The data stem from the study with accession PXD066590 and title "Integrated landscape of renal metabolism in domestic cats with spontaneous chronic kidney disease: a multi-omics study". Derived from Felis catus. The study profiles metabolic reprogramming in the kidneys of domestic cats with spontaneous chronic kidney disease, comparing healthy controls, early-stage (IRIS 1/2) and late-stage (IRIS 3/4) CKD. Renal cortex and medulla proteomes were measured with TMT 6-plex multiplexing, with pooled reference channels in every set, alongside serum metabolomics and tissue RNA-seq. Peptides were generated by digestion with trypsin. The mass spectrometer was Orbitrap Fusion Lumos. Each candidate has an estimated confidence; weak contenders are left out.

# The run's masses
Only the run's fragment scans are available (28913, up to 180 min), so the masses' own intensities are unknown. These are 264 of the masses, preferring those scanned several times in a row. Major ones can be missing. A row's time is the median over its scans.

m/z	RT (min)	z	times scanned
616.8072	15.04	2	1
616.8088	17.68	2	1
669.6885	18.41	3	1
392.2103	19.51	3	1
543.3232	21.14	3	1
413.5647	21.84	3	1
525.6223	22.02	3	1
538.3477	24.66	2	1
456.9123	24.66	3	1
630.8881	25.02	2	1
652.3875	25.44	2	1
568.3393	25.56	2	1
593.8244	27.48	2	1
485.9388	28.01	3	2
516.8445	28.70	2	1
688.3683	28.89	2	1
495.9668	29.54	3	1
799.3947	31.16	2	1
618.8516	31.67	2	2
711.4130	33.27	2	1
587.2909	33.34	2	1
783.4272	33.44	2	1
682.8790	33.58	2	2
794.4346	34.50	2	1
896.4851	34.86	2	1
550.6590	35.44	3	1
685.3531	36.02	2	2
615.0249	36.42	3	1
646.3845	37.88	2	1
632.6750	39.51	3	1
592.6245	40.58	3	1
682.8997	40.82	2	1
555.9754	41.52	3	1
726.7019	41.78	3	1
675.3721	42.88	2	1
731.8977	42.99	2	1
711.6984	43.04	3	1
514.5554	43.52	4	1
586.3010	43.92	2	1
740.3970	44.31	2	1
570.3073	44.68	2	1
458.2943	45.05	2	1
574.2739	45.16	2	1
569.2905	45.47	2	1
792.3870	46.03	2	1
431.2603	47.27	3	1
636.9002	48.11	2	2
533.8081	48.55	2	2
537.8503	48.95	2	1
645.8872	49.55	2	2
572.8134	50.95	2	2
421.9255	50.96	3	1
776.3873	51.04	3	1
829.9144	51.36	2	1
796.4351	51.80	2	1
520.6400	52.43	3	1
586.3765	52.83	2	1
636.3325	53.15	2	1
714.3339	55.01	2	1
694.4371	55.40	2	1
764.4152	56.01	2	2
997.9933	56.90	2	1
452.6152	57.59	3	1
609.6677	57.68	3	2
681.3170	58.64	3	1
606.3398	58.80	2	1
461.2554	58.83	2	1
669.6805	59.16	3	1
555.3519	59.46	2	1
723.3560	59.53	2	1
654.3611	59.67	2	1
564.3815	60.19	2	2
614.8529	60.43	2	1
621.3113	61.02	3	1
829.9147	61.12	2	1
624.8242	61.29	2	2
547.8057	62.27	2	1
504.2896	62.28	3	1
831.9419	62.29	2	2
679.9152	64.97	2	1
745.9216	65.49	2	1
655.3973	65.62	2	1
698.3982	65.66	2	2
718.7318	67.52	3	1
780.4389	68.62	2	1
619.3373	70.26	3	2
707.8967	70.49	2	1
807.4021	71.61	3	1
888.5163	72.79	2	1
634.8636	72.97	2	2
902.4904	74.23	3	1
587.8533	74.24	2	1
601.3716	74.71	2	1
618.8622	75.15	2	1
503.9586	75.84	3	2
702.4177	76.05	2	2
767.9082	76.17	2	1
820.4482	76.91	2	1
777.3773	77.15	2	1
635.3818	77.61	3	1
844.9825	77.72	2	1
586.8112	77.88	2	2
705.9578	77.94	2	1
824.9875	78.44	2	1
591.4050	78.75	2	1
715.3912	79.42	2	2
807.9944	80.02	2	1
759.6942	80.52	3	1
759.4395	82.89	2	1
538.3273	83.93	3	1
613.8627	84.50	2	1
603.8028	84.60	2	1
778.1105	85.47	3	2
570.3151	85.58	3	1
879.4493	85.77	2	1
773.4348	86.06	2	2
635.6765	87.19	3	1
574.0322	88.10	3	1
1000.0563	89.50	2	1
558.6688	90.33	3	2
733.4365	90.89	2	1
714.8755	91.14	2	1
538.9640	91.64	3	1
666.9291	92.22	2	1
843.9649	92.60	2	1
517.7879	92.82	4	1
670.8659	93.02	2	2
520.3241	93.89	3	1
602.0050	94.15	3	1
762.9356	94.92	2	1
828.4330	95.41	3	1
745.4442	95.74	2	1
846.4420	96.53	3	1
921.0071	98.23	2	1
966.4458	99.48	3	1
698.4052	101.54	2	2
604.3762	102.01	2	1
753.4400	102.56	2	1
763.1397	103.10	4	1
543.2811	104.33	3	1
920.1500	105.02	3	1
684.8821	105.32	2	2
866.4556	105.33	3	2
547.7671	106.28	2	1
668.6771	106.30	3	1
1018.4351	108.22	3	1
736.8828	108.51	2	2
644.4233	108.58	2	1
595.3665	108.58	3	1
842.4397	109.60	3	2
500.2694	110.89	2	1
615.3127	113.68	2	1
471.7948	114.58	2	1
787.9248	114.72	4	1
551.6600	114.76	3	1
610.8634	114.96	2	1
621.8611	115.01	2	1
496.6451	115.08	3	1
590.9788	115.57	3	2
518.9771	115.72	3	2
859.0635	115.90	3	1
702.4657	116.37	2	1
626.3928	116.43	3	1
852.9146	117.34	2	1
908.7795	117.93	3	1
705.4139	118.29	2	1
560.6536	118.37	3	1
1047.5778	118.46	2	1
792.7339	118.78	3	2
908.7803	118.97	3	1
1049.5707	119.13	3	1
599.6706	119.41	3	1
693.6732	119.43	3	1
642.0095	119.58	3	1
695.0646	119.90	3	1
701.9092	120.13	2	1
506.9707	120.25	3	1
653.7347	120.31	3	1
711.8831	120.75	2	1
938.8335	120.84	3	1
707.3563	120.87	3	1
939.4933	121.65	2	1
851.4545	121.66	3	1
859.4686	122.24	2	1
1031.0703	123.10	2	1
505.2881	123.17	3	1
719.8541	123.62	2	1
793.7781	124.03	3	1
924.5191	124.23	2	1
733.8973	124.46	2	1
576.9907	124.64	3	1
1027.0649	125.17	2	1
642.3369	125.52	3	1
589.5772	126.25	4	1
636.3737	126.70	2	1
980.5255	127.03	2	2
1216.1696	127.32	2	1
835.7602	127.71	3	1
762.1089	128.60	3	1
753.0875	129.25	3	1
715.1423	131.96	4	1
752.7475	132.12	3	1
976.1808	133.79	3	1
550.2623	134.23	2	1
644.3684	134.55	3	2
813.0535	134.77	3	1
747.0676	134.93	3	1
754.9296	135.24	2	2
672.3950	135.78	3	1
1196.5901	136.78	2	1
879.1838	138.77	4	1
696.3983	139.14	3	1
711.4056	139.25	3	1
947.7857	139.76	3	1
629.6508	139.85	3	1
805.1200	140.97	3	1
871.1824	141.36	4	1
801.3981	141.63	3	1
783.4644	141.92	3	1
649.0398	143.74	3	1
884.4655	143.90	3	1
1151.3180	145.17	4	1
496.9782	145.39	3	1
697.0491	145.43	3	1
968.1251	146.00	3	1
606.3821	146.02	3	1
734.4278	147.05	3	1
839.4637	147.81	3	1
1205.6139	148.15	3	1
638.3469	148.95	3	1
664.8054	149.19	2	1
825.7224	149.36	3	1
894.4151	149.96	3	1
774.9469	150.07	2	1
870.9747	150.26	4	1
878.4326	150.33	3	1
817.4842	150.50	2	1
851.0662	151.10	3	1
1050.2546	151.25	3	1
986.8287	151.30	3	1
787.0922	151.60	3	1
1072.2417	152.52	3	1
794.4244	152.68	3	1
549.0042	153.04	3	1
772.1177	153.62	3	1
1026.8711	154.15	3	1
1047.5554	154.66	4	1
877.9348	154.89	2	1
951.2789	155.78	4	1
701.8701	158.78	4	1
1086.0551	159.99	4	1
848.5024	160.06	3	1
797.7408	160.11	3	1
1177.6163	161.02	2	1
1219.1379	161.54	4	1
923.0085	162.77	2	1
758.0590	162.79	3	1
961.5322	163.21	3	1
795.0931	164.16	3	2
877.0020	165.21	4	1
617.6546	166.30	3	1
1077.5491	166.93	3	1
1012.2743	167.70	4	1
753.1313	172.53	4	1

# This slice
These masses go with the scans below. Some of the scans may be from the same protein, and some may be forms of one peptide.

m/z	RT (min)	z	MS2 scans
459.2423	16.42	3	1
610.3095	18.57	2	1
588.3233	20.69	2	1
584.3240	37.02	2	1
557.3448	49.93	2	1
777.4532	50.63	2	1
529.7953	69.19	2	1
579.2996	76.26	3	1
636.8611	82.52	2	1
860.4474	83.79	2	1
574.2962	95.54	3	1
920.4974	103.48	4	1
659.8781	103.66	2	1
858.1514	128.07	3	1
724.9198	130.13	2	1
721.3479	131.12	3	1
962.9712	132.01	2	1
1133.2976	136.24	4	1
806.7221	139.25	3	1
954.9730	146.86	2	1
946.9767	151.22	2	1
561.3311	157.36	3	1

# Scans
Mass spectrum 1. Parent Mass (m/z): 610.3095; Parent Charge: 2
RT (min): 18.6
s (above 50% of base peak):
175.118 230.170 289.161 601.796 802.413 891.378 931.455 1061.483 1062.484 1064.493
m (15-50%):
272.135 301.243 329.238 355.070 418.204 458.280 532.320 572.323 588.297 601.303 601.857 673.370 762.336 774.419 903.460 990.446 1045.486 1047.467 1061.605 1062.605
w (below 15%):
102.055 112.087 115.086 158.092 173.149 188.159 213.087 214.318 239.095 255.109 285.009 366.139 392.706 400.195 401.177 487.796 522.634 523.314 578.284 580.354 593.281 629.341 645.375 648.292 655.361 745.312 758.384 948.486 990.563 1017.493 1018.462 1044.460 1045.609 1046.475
Marked peaks:
imm(E): 102.06
imm(R-NH3): 112.09
y1-NH3: 158.09
y1: 175.12
tag ion: 230.17
y2-NH3: 272.14
y2: 289.16
a1: 301.24
b1: 329.24
y3-H2O: 400.20
y3-NH3: 401.18
y3: 418.20
b2: 458.28
b3: 572.32
precursor-H2O^2: 601.30
precursor-NH3^2: 601.80
a4: 645.38
y5: 648.29
b4-H2O: 655.36
b4: 673.37
y6-NH3: 745.31
y6: 762.34
a5: 774.42
b5: 802.41
y7: 891.38
a6: 903.46
b6: 931.46
Sequence: [TMT6plex]-VENTEENR [very strong]
Protein: Fructose-bisphosphate aldolase (ALDOB, A0ABI7WN22)

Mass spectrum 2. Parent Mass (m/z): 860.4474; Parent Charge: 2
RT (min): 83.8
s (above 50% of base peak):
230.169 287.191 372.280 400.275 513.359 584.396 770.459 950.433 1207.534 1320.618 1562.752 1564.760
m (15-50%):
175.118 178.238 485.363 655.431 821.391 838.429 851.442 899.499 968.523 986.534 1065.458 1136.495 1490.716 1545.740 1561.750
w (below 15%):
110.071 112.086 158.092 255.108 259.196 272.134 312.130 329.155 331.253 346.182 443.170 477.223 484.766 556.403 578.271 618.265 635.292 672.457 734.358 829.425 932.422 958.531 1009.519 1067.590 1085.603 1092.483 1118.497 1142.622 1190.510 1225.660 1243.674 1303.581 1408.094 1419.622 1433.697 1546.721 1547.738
Marked peaks:
imm(R-NH3): 112.09
y1-NH3: 158.09
y1: 175.12
tag ion: 230.17
a1: 259.20
y2-NH3: 272.13
b1: 287.19
y3-NH3: 329.16
y3: 346.18
a2: 372.28
b2: 400.28
y4: 477.22
a3: 485.36
b3: 513.36
a4: 556.40
y5: 578.27
b4: 584.40
y6-NH3: 618.27
y6: 635.29
b5: 655.43
y7: 734.36
b6: 770.46
y8: 821.39
precursor-H2O^2: 851.44
b7: 899.50
y9-H2O: 932.42
y9: 950.43
b8-H2O: 968.52
b8: 986.53
y10: 1065.46
b9-H2O: 1067.59
b9: 1085.60
y11: 1136.50
b10: 1142.62
y12-NH3: 1190.51
y12: 1207.53
b11-H2O: 1225.66
b11: 1243.67
y13-NH3: 1303.58
y13: 1320.62
y14: 1433.70
Sequence: [TMT6plex]-GILAADESVGTMGNR [very strong]
Protein: Fructose-bisphosphate aldolase (ALDOB, A0ABI7WN22)

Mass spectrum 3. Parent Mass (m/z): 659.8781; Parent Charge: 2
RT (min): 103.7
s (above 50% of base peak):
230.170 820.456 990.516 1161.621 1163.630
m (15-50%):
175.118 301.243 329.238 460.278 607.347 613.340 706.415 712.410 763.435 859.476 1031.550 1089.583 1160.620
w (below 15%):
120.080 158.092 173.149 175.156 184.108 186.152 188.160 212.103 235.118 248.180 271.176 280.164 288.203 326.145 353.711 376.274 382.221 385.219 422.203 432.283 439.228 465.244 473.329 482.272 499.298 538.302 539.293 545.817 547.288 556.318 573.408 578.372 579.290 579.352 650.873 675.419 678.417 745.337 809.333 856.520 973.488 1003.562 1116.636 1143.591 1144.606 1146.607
Marked peaks:
imm(F): 120.08
y1-NH3: 158.09
y1: 175.12
internal PN-CO: 184.11
internal PN: 212.10
tag ion: 230.17
y2-NH3: 271.18
y2: 288.20
a1: 301.24
internal GGPN: 326.15
b1: 329.24
y3-NH3: 385.22
a2: 432.28
b2: 460.28
y4-NH3: 482.27
y4: 499.30
y5-NH3: 539.29
y5: 556.32
a3: 579.35
b3: 607.35
y6: 613.34
precursor-H2O^2: 650.87
a4: 678.42
b4: 706.42
y7: 712.41
b5: 763.44
b6: 820.46
y8: 859.48
y9-NH3: 973.49
y9: 990.52
a8: 1003.56
b8: 1031.55
Sequence: [TMT6plex]-VMFVGGPNIR [very strong]
Protein: 3-hydroxyanthranilate 3,4-dioxygenase (HAAO, A0ABI7XLV2)

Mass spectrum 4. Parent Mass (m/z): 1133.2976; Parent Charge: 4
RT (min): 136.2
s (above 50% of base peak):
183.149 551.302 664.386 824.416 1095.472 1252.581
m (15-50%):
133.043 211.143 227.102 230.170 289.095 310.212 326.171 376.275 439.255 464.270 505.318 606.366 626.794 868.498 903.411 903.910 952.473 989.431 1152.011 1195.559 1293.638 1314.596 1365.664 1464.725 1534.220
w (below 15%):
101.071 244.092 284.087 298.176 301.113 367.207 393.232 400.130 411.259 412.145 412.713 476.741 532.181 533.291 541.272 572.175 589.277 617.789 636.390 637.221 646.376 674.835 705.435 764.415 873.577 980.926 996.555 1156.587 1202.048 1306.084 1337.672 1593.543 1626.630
Marked peaks:
imm(Q): 101.07
imm(C(cam)): 133.04
internal PI-CO: 183.15
internal PI: 211.14
internal EP: 227.10
tag ion: 230.17
internal QN[Deamidated]: 244.09
internal C[Carbamidomethyl]Q: 289.10
internal QN[Deamidated]G: 301.11
internal LVP: 310.21
internal VEP: 326.17
y1: 376.28
b1: 393.23
internal PIVE: 439.26
b2: 464.27
y2: 505.32
internal C[Carbamidomethyl]QQN[Deamidated]: 532.18
b3-H2O: 533.29
b3: 551.30
y3: 606.37
a4: 636.39
internal PDGDHD: 637.22
b4-H2O: 646.38
b4: 664.39
y4: 705.44
b5: 824.42
y5: 868.50
y12^2: 903.41
y12^2 M+1: 903.91
b6: 952.47
y14-NH3^2: 980.93
y14^2: 989.43
y6: 996.56
y16^2: 1095.47
y17^2: 1152.01
y7: 1156.59
b8: 1195.56
b9: 1252.58
y8: 1293.64
y20-NH3^2: 1306.08
y20^2: 1314.60
a10: 1337.67
b10: 1365.66
b11: 1464.73
Sequence: [TMT6plex]-YASIC[Carbamidomethyl]QQN[Deamidated]GLVPIVEPEVLPDGDHDMEHC[Carbamidomethyl]QYVTEK[TMT6plex] [strong]
Protein: Fructose-bisphosphate aldolase (ALDOB, A0ABI7WN22)

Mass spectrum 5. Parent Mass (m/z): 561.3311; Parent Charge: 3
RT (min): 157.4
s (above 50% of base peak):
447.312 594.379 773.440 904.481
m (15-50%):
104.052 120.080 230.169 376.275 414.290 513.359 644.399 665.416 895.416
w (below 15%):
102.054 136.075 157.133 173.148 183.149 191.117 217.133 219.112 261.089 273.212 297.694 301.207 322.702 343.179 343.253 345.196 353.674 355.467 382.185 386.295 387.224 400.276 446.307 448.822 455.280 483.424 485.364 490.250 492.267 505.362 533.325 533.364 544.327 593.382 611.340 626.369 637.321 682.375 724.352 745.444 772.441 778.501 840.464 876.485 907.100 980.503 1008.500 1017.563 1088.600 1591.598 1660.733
Marked peaks:
imm(E): 102.05
imm(M): 104.05
imm(F): 120.08
internal AF-CO: 191.12
internal AF: 219.11
tag ion: 230.17
internal ME: 261.09
y3^2: 297.69
b1: 343.25
y1: 376.28
b2: 400.28
y2: 447.31
a3: 485.36
b3: 513.36
y3: 594.38
b4: 644.40
y4: 665.42
a5: 745.44
b5: 773.44
y5: 778.50
a6: 876.49
b6: 904.48
b7: 1017.56
b8: 1088.60
Sequence: [TMT6plex]-LGLMEMIAFAK[TMT6plex] [very strong]
Protein: Glycerol-3-phosphate dehydrogenase [NAD(+)] (GPD1L, A0ABI7WYZ4)

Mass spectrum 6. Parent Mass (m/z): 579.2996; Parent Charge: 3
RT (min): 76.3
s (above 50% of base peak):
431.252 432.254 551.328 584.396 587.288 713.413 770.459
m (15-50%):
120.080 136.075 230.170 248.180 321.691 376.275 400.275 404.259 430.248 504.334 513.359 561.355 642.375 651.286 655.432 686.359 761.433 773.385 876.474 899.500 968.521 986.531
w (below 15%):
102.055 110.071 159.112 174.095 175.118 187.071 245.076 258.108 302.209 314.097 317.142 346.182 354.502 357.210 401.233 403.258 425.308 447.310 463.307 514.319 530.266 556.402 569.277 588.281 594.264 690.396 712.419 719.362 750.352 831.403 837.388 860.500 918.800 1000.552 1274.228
Relative to scan 2, this peptide measures about 16.00 Da heavier. The peaks in common include scan 2's b3, b4, b5, b6, b7, b8, y1 and y3. Moved by the same mass: scan 2's y5 to 594.26, y6 to 651.29, y7 to 750.35, y8 to 837.39.
Marked peaks:
imm(E): 102.06
y1: 175.12
tag ion: 230.17
internal AAD: 258.11
y6-H2O^2: 317.14
y3: 346.18
b2: 400.28
b3: 513.36
y5-CH4SO: 530.27
a4: 556.40
b4: 584.40
y6-CH4SO: 587.29
y5: 594.26
y6: 651.29
b5: 655.43
y7-CH4SO: 686.36
y7: 750.35
b6: 770.46
y8-CH4SO: 773.39
y8: 837.39
b7: 899.50
b8-H2O: 968.52
b8: 986.53
Sequence: [TMT6plex]-GILAADESVGTM[Oxidation]GNR [very strong]
Protein: Fructose-bisphosphate aldolase (ALDOB, A0ABI7WN22)
Likely also present: [TMT6plex]-GNLQAYVAEGGAK[TMT6plex] (3+, m/z 579.33): y1 376.28, b2 401.23, y2 447.31, y3 504.33, b3 514.32, y4 561.36, b4 642.38, y5 690.40, b5 713.41, y6 761.43, y7 860.50, b6 876.47

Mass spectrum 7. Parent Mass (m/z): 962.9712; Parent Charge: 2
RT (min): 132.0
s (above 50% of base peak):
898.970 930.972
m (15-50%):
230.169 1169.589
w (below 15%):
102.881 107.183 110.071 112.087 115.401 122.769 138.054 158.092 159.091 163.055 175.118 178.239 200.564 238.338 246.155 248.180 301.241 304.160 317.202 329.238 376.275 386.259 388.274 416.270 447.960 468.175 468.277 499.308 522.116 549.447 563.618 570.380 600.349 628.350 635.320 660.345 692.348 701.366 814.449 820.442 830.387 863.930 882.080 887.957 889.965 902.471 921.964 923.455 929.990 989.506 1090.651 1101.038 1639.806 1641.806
Marked peaks:
imm(R-NH3): 112.09
y1-NH3: 158.09
imm(W): 159.09
y1: 175.12
tag ion: 230.17
b1: 317.20
a2: 388.27
b2: 416.27
b3-CH4SO: 499.31
b4-CH4SO: 628.35
y5: 660.35
b4: 692.35
y7: 902.47
precursor-CH4SO^2: 930.97
y8: 989.51
y10-CH4SO: 1169.59
Sequence: [TMT6plex]-SVM[Oxidation]EPM[Oxidation]SLEAWLDR [very strong]
Protein: 3-hydroxyanthranilate 3,4-dioxygenase (HAAO, A0ABI7XLV2)

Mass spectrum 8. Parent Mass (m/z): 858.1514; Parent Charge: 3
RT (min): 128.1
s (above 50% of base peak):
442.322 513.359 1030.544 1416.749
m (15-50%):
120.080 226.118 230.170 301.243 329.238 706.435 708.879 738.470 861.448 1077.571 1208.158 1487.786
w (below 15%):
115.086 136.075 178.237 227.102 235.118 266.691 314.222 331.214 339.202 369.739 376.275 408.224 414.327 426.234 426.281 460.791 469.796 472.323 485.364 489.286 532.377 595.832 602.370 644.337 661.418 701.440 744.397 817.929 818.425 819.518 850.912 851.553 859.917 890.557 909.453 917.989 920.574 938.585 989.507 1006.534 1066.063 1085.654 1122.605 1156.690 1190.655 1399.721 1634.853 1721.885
Marked peaks:
imm(F): 120.08
internal PQ: 226.12
internal PE: 227.10
tag ion: 230.17
y2^2: 266.69
a1: 301.24
b1: 329.24
y3^2: 331.21
internal PQI: 339.20
y1: 376.28
a2: 414.33
internal PQIS: 426.23
b2: 442.32
a3: 485.36
b3: 513.36
y2: 532.38
y8^2: 595.83
internal PQISFA: 644.34
y3: 661.42
y10^2: 708.88
b5: 738.47
y11^2: 744.40
y12^2: 817.93
y12^2 M+1: 818.43
b6: 851.55
y13^2: 861.45
y14^2: 917.99
b7-H2O: 920.57
b7: 938.59
y6-NH3: 989.51
y6: 1006.53
y16^2: 1030.54
y17^2: 1066.06
y7: 1077.57
b8: 1085.65
y18^2: 1122.61
b9: 1156.69
y8: 1190.66
y10-NH3: 1399.72
y10: 1416.75
y11: 1487.79
y12: 1634.85
y13: 1721.89
Sequence: [TMT6plex]-VLAPQISFAPEIASEEERK[TMT6plex] [very strong]
Protein: N-ribosyldihydronicotinamide:quinone dehydrogenase 2 (NQO2, A0ABI7XSZ0)
Likely also present: [TMT6plex]-TTGIVM[Oxidation]DSGDGVTHTVPIYEGYALPHAILR (4+, m/z 857.95): y4 472.32, b3 489.29, b4 602.37, b5 701.44, y6 706.44, y7 819.52, y8 890.56

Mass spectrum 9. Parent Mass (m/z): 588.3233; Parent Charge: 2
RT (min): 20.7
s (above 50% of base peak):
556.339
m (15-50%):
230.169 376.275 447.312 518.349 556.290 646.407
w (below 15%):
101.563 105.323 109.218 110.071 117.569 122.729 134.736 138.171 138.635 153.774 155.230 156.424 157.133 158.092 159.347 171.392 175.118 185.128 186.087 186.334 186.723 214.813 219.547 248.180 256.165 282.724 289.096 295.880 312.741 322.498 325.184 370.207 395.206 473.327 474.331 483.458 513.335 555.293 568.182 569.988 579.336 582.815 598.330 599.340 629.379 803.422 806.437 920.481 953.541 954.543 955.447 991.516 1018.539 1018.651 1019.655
Marked peaks:
a2: 157.13
b2: 185.13
tag ion: 230.17
b3: 256.17
b4: 370.21
y1: 376.28
y5-NH3^2: 395.21
y2: 447.31
y3: 518.35
y4-NH3: 629.38
y4: 646.41
y5: 806.44
y6: 920.48
y7: 991.52
Sequence: ALANC[Carbamidomethyl]QAAK[TMT6plex] [very strong]
Protein: Fructose-bisphosphate aldolase (ALDOB, A0ABI7WN22)

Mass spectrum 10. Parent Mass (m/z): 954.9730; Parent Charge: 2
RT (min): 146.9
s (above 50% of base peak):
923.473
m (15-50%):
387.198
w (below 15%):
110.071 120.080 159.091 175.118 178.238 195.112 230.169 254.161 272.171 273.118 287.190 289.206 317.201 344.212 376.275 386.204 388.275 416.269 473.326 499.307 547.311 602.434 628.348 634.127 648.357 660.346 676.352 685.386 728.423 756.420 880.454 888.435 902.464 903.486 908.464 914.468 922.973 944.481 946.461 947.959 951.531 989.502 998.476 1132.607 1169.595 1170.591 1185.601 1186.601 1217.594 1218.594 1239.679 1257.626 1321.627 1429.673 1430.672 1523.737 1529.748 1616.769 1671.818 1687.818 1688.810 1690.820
Compared with scan 7, the neutral mass is about 16.00 Da lighter. Recurring here: that scan's b1, b2, y1, y5, y7 and y8. Shifted by that mass: scan 7's b4 to 676.35.
Marked peaks:
imm(W): 159.09
y1: 175.12
tag ion: 230.17
y2-NH3: 273.12
a1: 289.21
b1: 317.20
y3-NH3: 386.20
a2: 388.28
b2: 416.27
b3: 547.31
a4: 648.36
y5: 660.35
b4: 676.35
y7: 902.46
precursor-CH4SO^2: 922.97
precursor-NH3^2: 946.46
y8: 989.50
y10-CH4SO: 1169.60
b9-CH4SO: 1185.60
y12-CH4SO: 1429.67
Sequence: [TMT6plex]-SVMEPM[Oxidation]SLEAWLDR [very strong]
Protein: 3-hydroxyanthranilate 3,4-dioxygenase (HAAO, A0ABI7XLV2)

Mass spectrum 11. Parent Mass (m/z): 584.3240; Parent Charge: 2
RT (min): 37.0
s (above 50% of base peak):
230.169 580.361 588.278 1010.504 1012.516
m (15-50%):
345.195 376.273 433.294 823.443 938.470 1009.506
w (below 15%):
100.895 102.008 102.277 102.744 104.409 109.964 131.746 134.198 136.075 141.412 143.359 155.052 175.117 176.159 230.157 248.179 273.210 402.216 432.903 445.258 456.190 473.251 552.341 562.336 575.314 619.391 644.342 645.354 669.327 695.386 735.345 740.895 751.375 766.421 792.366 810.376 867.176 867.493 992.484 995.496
Marked peaks:
tag ion: 230.17
b1: 345.20
y1: 376.27
b2: 402.22
y2: 433.29
a3: 445.26
b3: 473.25
precursor-H2O^2: 575.31
y3: 580.36
b4: 588.28
y4: 695.39
b5: 735.35
y5: 766.42
b6: 792.37
y6: 823.44
Sequence: [TMT6plex]-DGADFGK[TMT6plex] [very strong]
Protein: Fructose-bisphosphate aldolase (ALDOB, A0ABI7WN22)

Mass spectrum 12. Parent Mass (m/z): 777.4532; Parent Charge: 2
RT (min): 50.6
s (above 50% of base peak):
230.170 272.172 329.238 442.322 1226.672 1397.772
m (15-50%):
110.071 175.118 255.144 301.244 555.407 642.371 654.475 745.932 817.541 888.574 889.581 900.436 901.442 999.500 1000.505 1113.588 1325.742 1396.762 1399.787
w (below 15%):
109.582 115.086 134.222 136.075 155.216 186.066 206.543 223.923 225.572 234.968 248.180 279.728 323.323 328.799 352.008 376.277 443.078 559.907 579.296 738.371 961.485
Marked peaks:
imm(H): 110.07
imm(Y): 136.08
y1: 175.12
tag ion: 230.17
y2-NH3: 255.14
y2: 272.17
a1: 301.24
b1: 329.24
b2: 442.32
b3: 555.41
b4: 654.48
b5: 817.54
b6: 888.57
y7: 900.44
y8: 999.50
Sequence: [TMT6plex]-VLIVYAHQEPR [very strong]
Protein: N-ribosyldihydronicotinamide:quinone dehydrogenase 2 (NQO2, A0ABI7XSZ0)

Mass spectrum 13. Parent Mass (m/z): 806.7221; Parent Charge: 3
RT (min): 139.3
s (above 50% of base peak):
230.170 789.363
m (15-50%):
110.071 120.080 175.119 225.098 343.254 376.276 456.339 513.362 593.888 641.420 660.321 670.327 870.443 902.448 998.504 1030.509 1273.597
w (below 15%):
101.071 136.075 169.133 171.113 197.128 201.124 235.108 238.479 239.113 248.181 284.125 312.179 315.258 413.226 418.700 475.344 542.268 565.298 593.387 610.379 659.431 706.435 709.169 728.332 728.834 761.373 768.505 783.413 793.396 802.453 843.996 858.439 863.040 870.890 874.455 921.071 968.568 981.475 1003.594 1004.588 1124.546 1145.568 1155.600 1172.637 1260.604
Marked peaks:
imm(Q): 101.07
imm(H): 110.07
imm(F): 120.08
y1: 175.12
internal SL: 201.12
tag ion: 230.17
internal TH: 239.11
y2: 312.18
y3: 413.23
y4: 542.27
b3: 660.32
y5: 670.33
a4: 761.37
y6: 783.41
b4: 789.36
y7: 870.44
a5: 874.46
b5: 902.45
y8-NH3: 981.48
y8: 998.50
b6: 1030.51
y9: 1145.57
y10: 1260.60
b8: 1273.60
Sequence: [TMT6plex]-DWEELQQDFQSLQETHR [very strong]
Protein: Transmembrane protein 120A (TMEM120A, A0ABI7WFB6)

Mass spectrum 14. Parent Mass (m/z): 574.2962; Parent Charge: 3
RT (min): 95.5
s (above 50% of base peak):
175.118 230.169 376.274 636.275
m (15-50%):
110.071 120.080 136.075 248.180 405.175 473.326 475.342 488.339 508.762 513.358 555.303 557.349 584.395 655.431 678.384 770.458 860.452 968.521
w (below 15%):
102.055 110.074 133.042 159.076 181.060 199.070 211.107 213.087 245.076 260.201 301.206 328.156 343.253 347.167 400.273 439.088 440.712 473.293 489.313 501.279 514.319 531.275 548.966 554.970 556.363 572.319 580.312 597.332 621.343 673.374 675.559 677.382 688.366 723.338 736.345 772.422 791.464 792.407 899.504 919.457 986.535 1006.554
Compared with scan 2, the neutral mass is about 0.99 Da heavier. The peaks in common include that scan's b2, b3, b4, b5, b6, b7, b8 and y1. Moved by the same mass: that scan's y3 to 347.17, y6 to 636.28.
Marked peaks:
imm(E): 102.06
y1: 175.12
tag ion: 230.17
y3: 347.17
b2: 400.27
b3: 513.36
b4: 584.40
y6: 636.28
b5: 655.43
b6: 770.46
b7: 899.50
b8-H2O: 968.52
b8: 986.54
Sequence: [TMT6plex]-GILAADESVGTMGN[Deamidated]R [very strong]
Protein: Fructose-bisphosphate aldolase (ALDOB, A0ABI7WN22)

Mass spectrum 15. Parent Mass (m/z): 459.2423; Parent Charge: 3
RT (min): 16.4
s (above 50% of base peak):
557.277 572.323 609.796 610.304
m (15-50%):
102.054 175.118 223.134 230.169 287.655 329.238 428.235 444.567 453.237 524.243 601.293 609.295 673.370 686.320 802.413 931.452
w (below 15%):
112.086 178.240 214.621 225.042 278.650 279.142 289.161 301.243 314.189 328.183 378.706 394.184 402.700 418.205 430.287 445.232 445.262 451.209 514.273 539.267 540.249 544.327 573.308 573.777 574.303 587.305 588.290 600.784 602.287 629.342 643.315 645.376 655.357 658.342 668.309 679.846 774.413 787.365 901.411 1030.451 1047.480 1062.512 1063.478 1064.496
Against scan 1, this peptide measures about 156.10 Da heavier. Recurring here: that scan's b1, b3, b4, b5, b6 and y1. Shifted by that mass: that scan's y2 to 445.26 (y3 here), y3 to 574.30 (y4 here), y7 to 1047.48 (y8 here).
Marked peaks:
imm(E): 102.05
imm(R-NH3): 112.09
y1: 175.12
y3-NH3^2: 214.62
y3^2: 223.13
tag ion: 230.17
y4-H2O^2: 278.65
y4-NH3^2: 279.14
y4^2: 287.66
a1: 301.24
y2-NH3: 314.19
b1: 329.24
y6-NH3^2: 394.18
y6^2: 402.70
y3-NH3: 428.24
a2: 430.29
y3: 445.26
y7-NH3^2: 451.21
precursor-H2O^3: 453.24
y8^2: 524.24
a3: 544.33
y4-NH3: 557.28
b3: 572.32
y4: 574.30
a4: 645.38
b4-H2O: 655.36
b4: 673.37
y5-NH3: 686.32
a5: 774.41
y6-NH3: 787.37
b5: 802.41
y7-NH3: 901.41
b6: 931.45
y8-NH3: 1030.45
y8: 1047.48
Sequence: [TMT6plex]-VENTEENRR [very strong]
Protein: Fructose-bisphosphate aldolase (ALDOB, A0ABI7WN22)

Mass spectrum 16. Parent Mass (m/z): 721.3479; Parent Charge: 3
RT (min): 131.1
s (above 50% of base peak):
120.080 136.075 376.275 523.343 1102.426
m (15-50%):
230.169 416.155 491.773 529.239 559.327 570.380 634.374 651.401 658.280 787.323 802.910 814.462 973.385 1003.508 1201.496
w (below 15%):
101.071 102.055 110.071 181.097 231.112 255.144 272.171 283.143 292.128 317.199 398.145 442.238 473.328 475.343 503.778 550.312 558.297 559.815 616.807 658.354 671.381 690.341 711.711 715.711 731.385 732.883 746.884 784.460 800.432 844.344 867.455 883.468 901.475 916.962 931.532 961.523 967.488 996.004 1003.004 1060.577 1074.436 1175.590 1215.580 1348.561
Marked peaks:
imm(Q): 101.07
imm(E): 102.06
imm(H): 110.07
imm(F): 120.08
imm(Y): 136.08
tag ion: 230.17
internal YQ: 292.13
y1: 376.28
b3-H2O: 398.15
b3: 416.16
y2: 523.34
b4: 529.24
y3-NH3: 634.37
y3: 651.40
b5: 658.28
b6: 787.32
y4: 814.46
b7: 844.34
y5: 961.52
b8: 973.39
a9: 1074.44
b9: 1102.43
b10: 1201.50
b11: 1348.56
Sequence: DYHIEEGEEVFYQFK[TMT6plex] [very strong]
Protein: 3-hydroxyanthranilate 3,4-dioxygenase (HAAO, A0ABI7XLV2)

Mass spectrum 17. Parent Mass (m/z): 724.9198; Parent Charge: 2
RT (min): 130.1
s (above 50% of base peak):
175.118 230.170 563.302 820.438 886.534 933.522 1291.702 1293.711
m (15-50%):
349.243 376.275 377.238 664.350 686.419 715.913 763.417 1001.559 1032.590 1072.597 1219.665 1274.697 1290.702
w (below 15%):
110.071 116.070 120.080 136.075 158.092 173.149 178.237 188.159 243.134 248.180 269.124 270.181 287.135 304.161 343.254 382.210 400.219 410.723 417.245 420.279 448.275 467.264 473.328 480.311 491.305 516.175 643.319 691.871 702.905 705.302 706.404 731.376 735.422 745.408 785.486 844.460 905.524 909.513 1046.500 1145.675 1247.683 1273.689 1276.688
Marked peaks:
imm(F): 120.08
y1-NH3: 158.09
y1: 175.12
tag ion: 230.17
internal IE: 243.13
internal VGL: 270.18
y2-NH3: 287.14
y2: 304.16
a1: 349.24
b1: 377.24
y3-NH3: 400.22
y3: 417.25
a2: 420.28
b2: 448.28
b3: 563.30
b4: 664.35
y6: 686.42
precursor-H2O^2: 715.91
a5: 735.42
b5-H2O: 745.41
b5: 763.42
y7: 785.49
b6: 820.44
y8: 886.53
a7: 905.52
b7: 933.52
y9: 1001.56
b8: 1032.59
y10: 1072.60
b9: 1145.68
Sequence: [TMT6plex]-FADTVGLVIER [very strong]
Protein: 3-hydroxyanthranilate 3,4-dioxygenase (HAAO, A0ABI7XLV2)

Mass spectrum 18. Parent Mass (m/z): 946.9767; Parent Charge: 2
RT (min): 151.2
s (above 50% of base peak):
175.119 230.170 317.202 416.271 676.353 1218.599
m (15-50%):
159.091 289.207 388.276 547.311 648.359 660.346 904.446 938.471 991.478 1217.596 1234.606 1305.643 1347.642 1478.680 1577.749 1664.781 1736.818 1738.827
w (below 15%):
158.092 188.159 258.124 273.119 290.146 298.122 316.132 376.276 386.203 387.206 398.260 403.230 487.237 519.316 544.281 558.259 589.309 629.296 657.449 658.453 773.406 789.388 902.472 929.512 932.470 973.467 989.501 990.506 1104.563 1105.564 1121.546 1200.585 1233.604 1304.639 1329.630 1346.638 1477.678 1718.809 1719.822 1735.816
Relative to scan 10, this peptide measures about 15.99 Da lighter. The peaks in common include that scan's b1, b2, b3, b4, y1, y5, y7 and y8.
Marked peaks:
y1-NH3: 158.09
imm(W): 159.09
y1: 175.12
tag ion: 230.17
internal AW: 258.12
y2-NH3: 273.12
a1: 289.21
y2: 290.15
internal PMS-H2O: 298.12
internal PMS: 316.13
b1: 317.20
y3-NH3: 386.20
a2: 388.28
b2-H2O: 398.26
y3: 403.23
b2: 416.27
a3: 519.32
b3: 547.31
internal PMSLE: 558.26
y4: 589.31
internal PMSLEA: 629.30
a4: 648.36
y5: 660.35
b4: 676.35
b5: 773.41
y6: 789.39
y7: 902.47
b6: 904.45
precursor-NH3^2: 938.47
b7-H2O: 973.47
y8: 989.50
b7: 991.48
b8: 1104.56
b8 M+1: 1105.56
y10: 1217.60
b9: 1233.60
b10: 1304.64
y11: 1346.64
y12: 1477.68
Sequence: [TMT6plex]-SVMEPMSLEAWLDR [very strong]
Protein: 3-hydroxyanthranilate 3,4-dioxygenase (HAAO, A0ABI7XLV2)

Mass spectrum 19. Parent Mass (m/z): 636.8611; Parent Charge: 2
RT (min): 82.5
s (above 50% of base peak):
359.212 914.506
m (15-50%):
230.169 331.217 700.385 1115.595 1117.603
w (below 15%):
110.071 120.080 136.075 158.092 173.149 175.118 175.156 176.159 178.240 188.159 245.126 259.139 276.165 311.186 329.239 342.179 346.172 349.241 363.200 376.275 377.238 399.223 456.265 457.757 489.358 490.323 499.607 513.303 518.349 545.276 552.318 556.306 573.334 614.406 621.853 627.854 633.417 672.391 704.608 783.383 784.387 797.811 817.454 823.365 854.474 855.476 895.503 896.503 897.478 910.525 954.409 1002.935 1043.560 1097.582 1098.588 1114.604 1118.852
Marked peaks:
imm(F): 120.08
y1-NH3: 158.09
y1: 175.12
tag ion: 230.17
internal PF: 245.13
y2-NH3: 259.14
y2: 276.17
a1: 331.22
internal PPF: 342.18
y3-NH3: 346.17
b1: 359.21
y3: 363.20
internal PLST: 399.22
b2: 456.27
y8^2: 457.76
internal PPFPL: 552.32
y5-NH3: 556.31
y5: 573.33
precursor-H2O^2: 627.85
a4: 672.39
b4: 700.39
y7: 817.45
y8-H2O: 896.50
y8-NH3: 897.48
b6: 910.53
y8: 914.51
Sequence: [TMT6plex]-EPPFPLSTR [very strong]
Protein: 3-hydroxyanthranilate 3,4-dioxygenase (HAAO, A0ABI7XLV2)

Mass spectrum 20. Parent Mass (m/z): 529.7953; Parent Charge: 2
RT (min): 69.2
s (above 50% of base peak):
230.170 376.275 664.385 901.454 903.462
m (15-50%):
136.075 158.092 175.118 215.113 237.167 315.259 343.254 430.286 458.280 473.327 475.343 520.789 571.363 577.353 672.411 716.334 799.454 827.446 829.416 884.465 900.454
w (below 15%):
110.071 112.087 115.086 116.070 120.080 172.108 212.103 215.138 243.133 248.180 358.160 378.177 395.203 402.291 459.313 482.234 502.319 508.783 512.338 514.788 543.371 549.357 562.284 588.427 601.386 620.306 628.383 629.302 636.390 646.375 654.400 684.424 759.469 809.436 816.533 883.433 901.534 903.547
Marked peaks:
imm(R-NH3): 112.09
imm(F): 120.08
imm(Y): 136.08
y1-NH3: 158.09
y1: 175.12
y2-NH3: 215.11
tag ion: 230.17
a1: 315.26
b1: 343.25
y3-NH3: 378.18
y3: 395.20
a2: 402.29
b2: 430.29
y4: 482.23
precursor-H2O^2: 520.79
a3: 549.36
b3: 577.35
y5: 629.30
a4: 636.39
b4-H2O: 646.38
b4: 664.39
y6: 716.33
a5: 799.45
b5-H2O: 809.44
b5: 827.45
b6: 884.47
Sequence: [TMT6plex]-LSFSYGR [very strong]
Protein: Fructose-bisphosphate aldolase (ALDOB, A0ABI7WN22)

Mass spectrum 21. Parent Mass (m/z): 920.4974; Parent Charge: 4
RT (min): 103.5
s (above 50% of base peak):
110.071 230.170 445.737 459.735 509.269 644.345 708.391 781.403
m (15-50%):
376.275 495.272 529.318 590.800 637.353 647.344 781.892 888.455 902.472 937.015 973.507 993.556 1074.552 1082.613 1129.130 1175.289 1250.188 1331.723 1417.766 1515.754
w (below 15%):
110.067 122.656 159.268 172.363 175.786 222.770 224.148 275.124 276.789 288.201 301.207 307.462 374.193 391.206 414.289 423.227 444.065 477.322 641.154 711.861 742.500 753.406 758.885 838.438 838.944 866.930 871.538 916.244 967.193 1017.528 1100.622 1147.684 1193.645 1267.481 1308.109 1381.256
Marked peaks:
imm(H): 110.07
tag ion: 230.17
internal HH: 275.12
b1: 301.21
internal HHV: 374.19
y1: 376.28
b5^2: 391.21
b2: 414.29
y5^2: 423.23
b6^2: 459.74
y2: 477.32
b7^2: 509.27
b3: 529.32
b8^2: 590.80
y3: 637.35
b4: 644.35
b9^2: 647.34
y4: 708.39
b10^2: 711.86
a5: 753.41
b5: 781.40
b12-H2O^2: 781.89
b13-H2O^2: 838.44
b13-H2O^2 M+1: 838.94
y6: 902.47
precursor-NH3^4: 916.24
y13^2: 937.02
y7: 973.51
y14^2: 993.56
b7: 1017.53
y8: 1074.55
b15^2: 1082.61
y16^2: 1100.62
y17^2: 1129.13
y18^2: 1193.65
y19^2: 1250.19
y20^2: 1331.72
y21^2: 1381.26
b22^2: 1417.77
y12: 1515.75
Sequence: [TMT6plex]-ALN[Deamidated]DHHVYLEGTLLK[TMT6plex]PNMVTAGHAC[Carbamidomethyl]TK[TMT6plex] [very strong]
Protein: Fructose-bisphosphate aldolase (ALDOB, A0ABI7WN22)

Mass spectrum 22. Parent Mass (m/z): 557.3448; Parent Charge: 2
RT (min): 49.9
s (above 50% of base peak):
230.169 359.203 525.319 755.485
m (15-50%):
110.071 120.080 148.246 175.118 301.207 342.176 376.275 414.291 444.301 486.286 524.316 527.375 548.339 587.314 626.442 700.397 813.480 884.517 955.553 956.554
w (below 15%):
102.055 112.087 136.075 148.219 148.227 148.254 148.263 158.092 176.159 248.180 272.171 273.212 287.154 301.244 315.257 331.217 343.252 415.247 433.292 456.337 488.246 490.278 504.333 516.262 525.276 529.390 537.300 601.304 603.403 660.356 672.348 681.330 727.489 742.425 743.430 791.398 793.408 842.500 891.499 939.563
Marked peaks:
imm(E): 102.06
imm(R-NH3): 112.09
y1-NH3: 158.09
y1: 175.12
tag ion: 230.17
a1: 273.21
b1: 301.21
y3-NH3: 342.18
y3: 359.20
b2: 414.29
y4: 488.25
b3: 527.38
precursor-H2O^2: 548.34
y5: 587.31
b4: 626.44
y6: 700.40
a5: 727.49
b5: 755.49
y7: 813.48
b7: 939.56
Sequence: [TMT6plex]-ALIVEPSR [very strong]
Protein: ATP-dependent RNA helicase (DDX1, A0ABI7X6H9)

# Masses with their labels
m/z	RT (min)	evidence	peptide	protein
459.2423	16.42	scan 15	[TMT6plex]-VENTEENRR	ALDOB
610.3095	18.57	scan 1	[TMT6plex]-VENTEENR	ALDOB
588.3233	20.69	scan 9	ALANC[Carbamidomethyl]QAAK[TMT6plex]	ALDOB
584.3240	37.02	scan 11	[TMT6plex]-DGADFGK[TMT6plex]	ALDOB
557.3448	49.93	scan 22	[TMT6plex]-ALIVEPSR	DDX1
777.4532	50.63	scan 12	[TMT6plex]-VLIVYAHQEPR	NQO2
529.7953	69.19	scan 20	[TMT6plex]-LSFSYGR	ALDOB
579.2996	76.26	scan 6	[TMT6plex]-GILAADESVGTM[Oxidation]GNR	ALDOB
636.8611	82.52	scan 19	[TMT6plex]-EPPFPLSTR	HAAO
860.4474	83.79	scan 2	[TMT6plex]-GILAADESVGTMGNR	ALDOB
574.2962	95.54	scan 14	[TMT6plex]-GILAADESVGTMGN[Deamidated]R	ALDOB
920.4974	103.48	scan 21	[TMT6plex]-ALN[Deamidated]DHHVYLEGTLLK[TMT6plex]PNMVTAGHAC[Carbamidomethyl]TK[TMT6plex]	ALDOB
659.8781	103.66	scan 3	[TMT6plex]-VMFVGGPNIR	HAAO
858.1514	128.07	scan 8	[TMT6plex]-VLAPQISFAPEIASEEERK[TMT6plex]	NQO2
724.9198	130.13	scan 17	[TMT6plex]-FADTVGLVIER	HAAO
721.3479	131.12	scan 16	DYHIEEGEEVFYQFK[TMT6plex]	HAAO
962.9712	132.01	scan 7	[TMT6plex]-SVM[Oxidation]EPM[Oxidation]SLEAWLDR	HAAO
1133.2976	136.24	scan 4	[TMT6plex]-YASIC[Carbamidomethyl]QQN[Deamidated]GLVPIVEPEVLPDGDHDMEHC[Carbamidomethyl]QYVTEK[TMT6plex]	ALDOB
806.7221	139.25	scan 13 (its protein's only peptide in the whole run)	[TMT6plex]-DWEELQQDFQSLQETHR	TMEM120A (rests on one peptide)
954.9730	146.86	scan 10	[TMT6plex]-SVMEPM[Oxidation]SLEAWLDR	HAAO
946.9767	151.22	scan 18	[TMT6plex]-SVMEPMSLEAWLDR	HAAO
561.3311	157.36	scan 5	[TMT6plex]-LGLMEMIAFAK[TMT6plex]	GPD1L

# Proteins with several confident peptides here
- Scans 1, 2, 4, 6, 9, 11, 14, 15, 20 and 21: 8 peptides of Fructose-bisphosphate aldolase (ALDOB, A0ABI7WN22). These scans cover residues 57-71, 77-85, 169-175, 202-236, 244-270, 326-332 and 360-368 of its 392 residues.
- Scans 3, 7, 10, 16, 17, 18 and 19: 5 peptides of 3-hydroxyanthranilate 3,4-dioxygenase (HAAO, A0ABI7XLV2). These scans cover residues 34-43, 45-59, 96-106 and 167-189 of its 261 residues.
- Scans 8 and 12: 2 peptides of N-ribosyldihydronicotinamide:quinone dehydrogenase 2 (NQO2, A0ABI7XSZ0). These scans cover residues 6-16 and 184-202 of its 231 residues.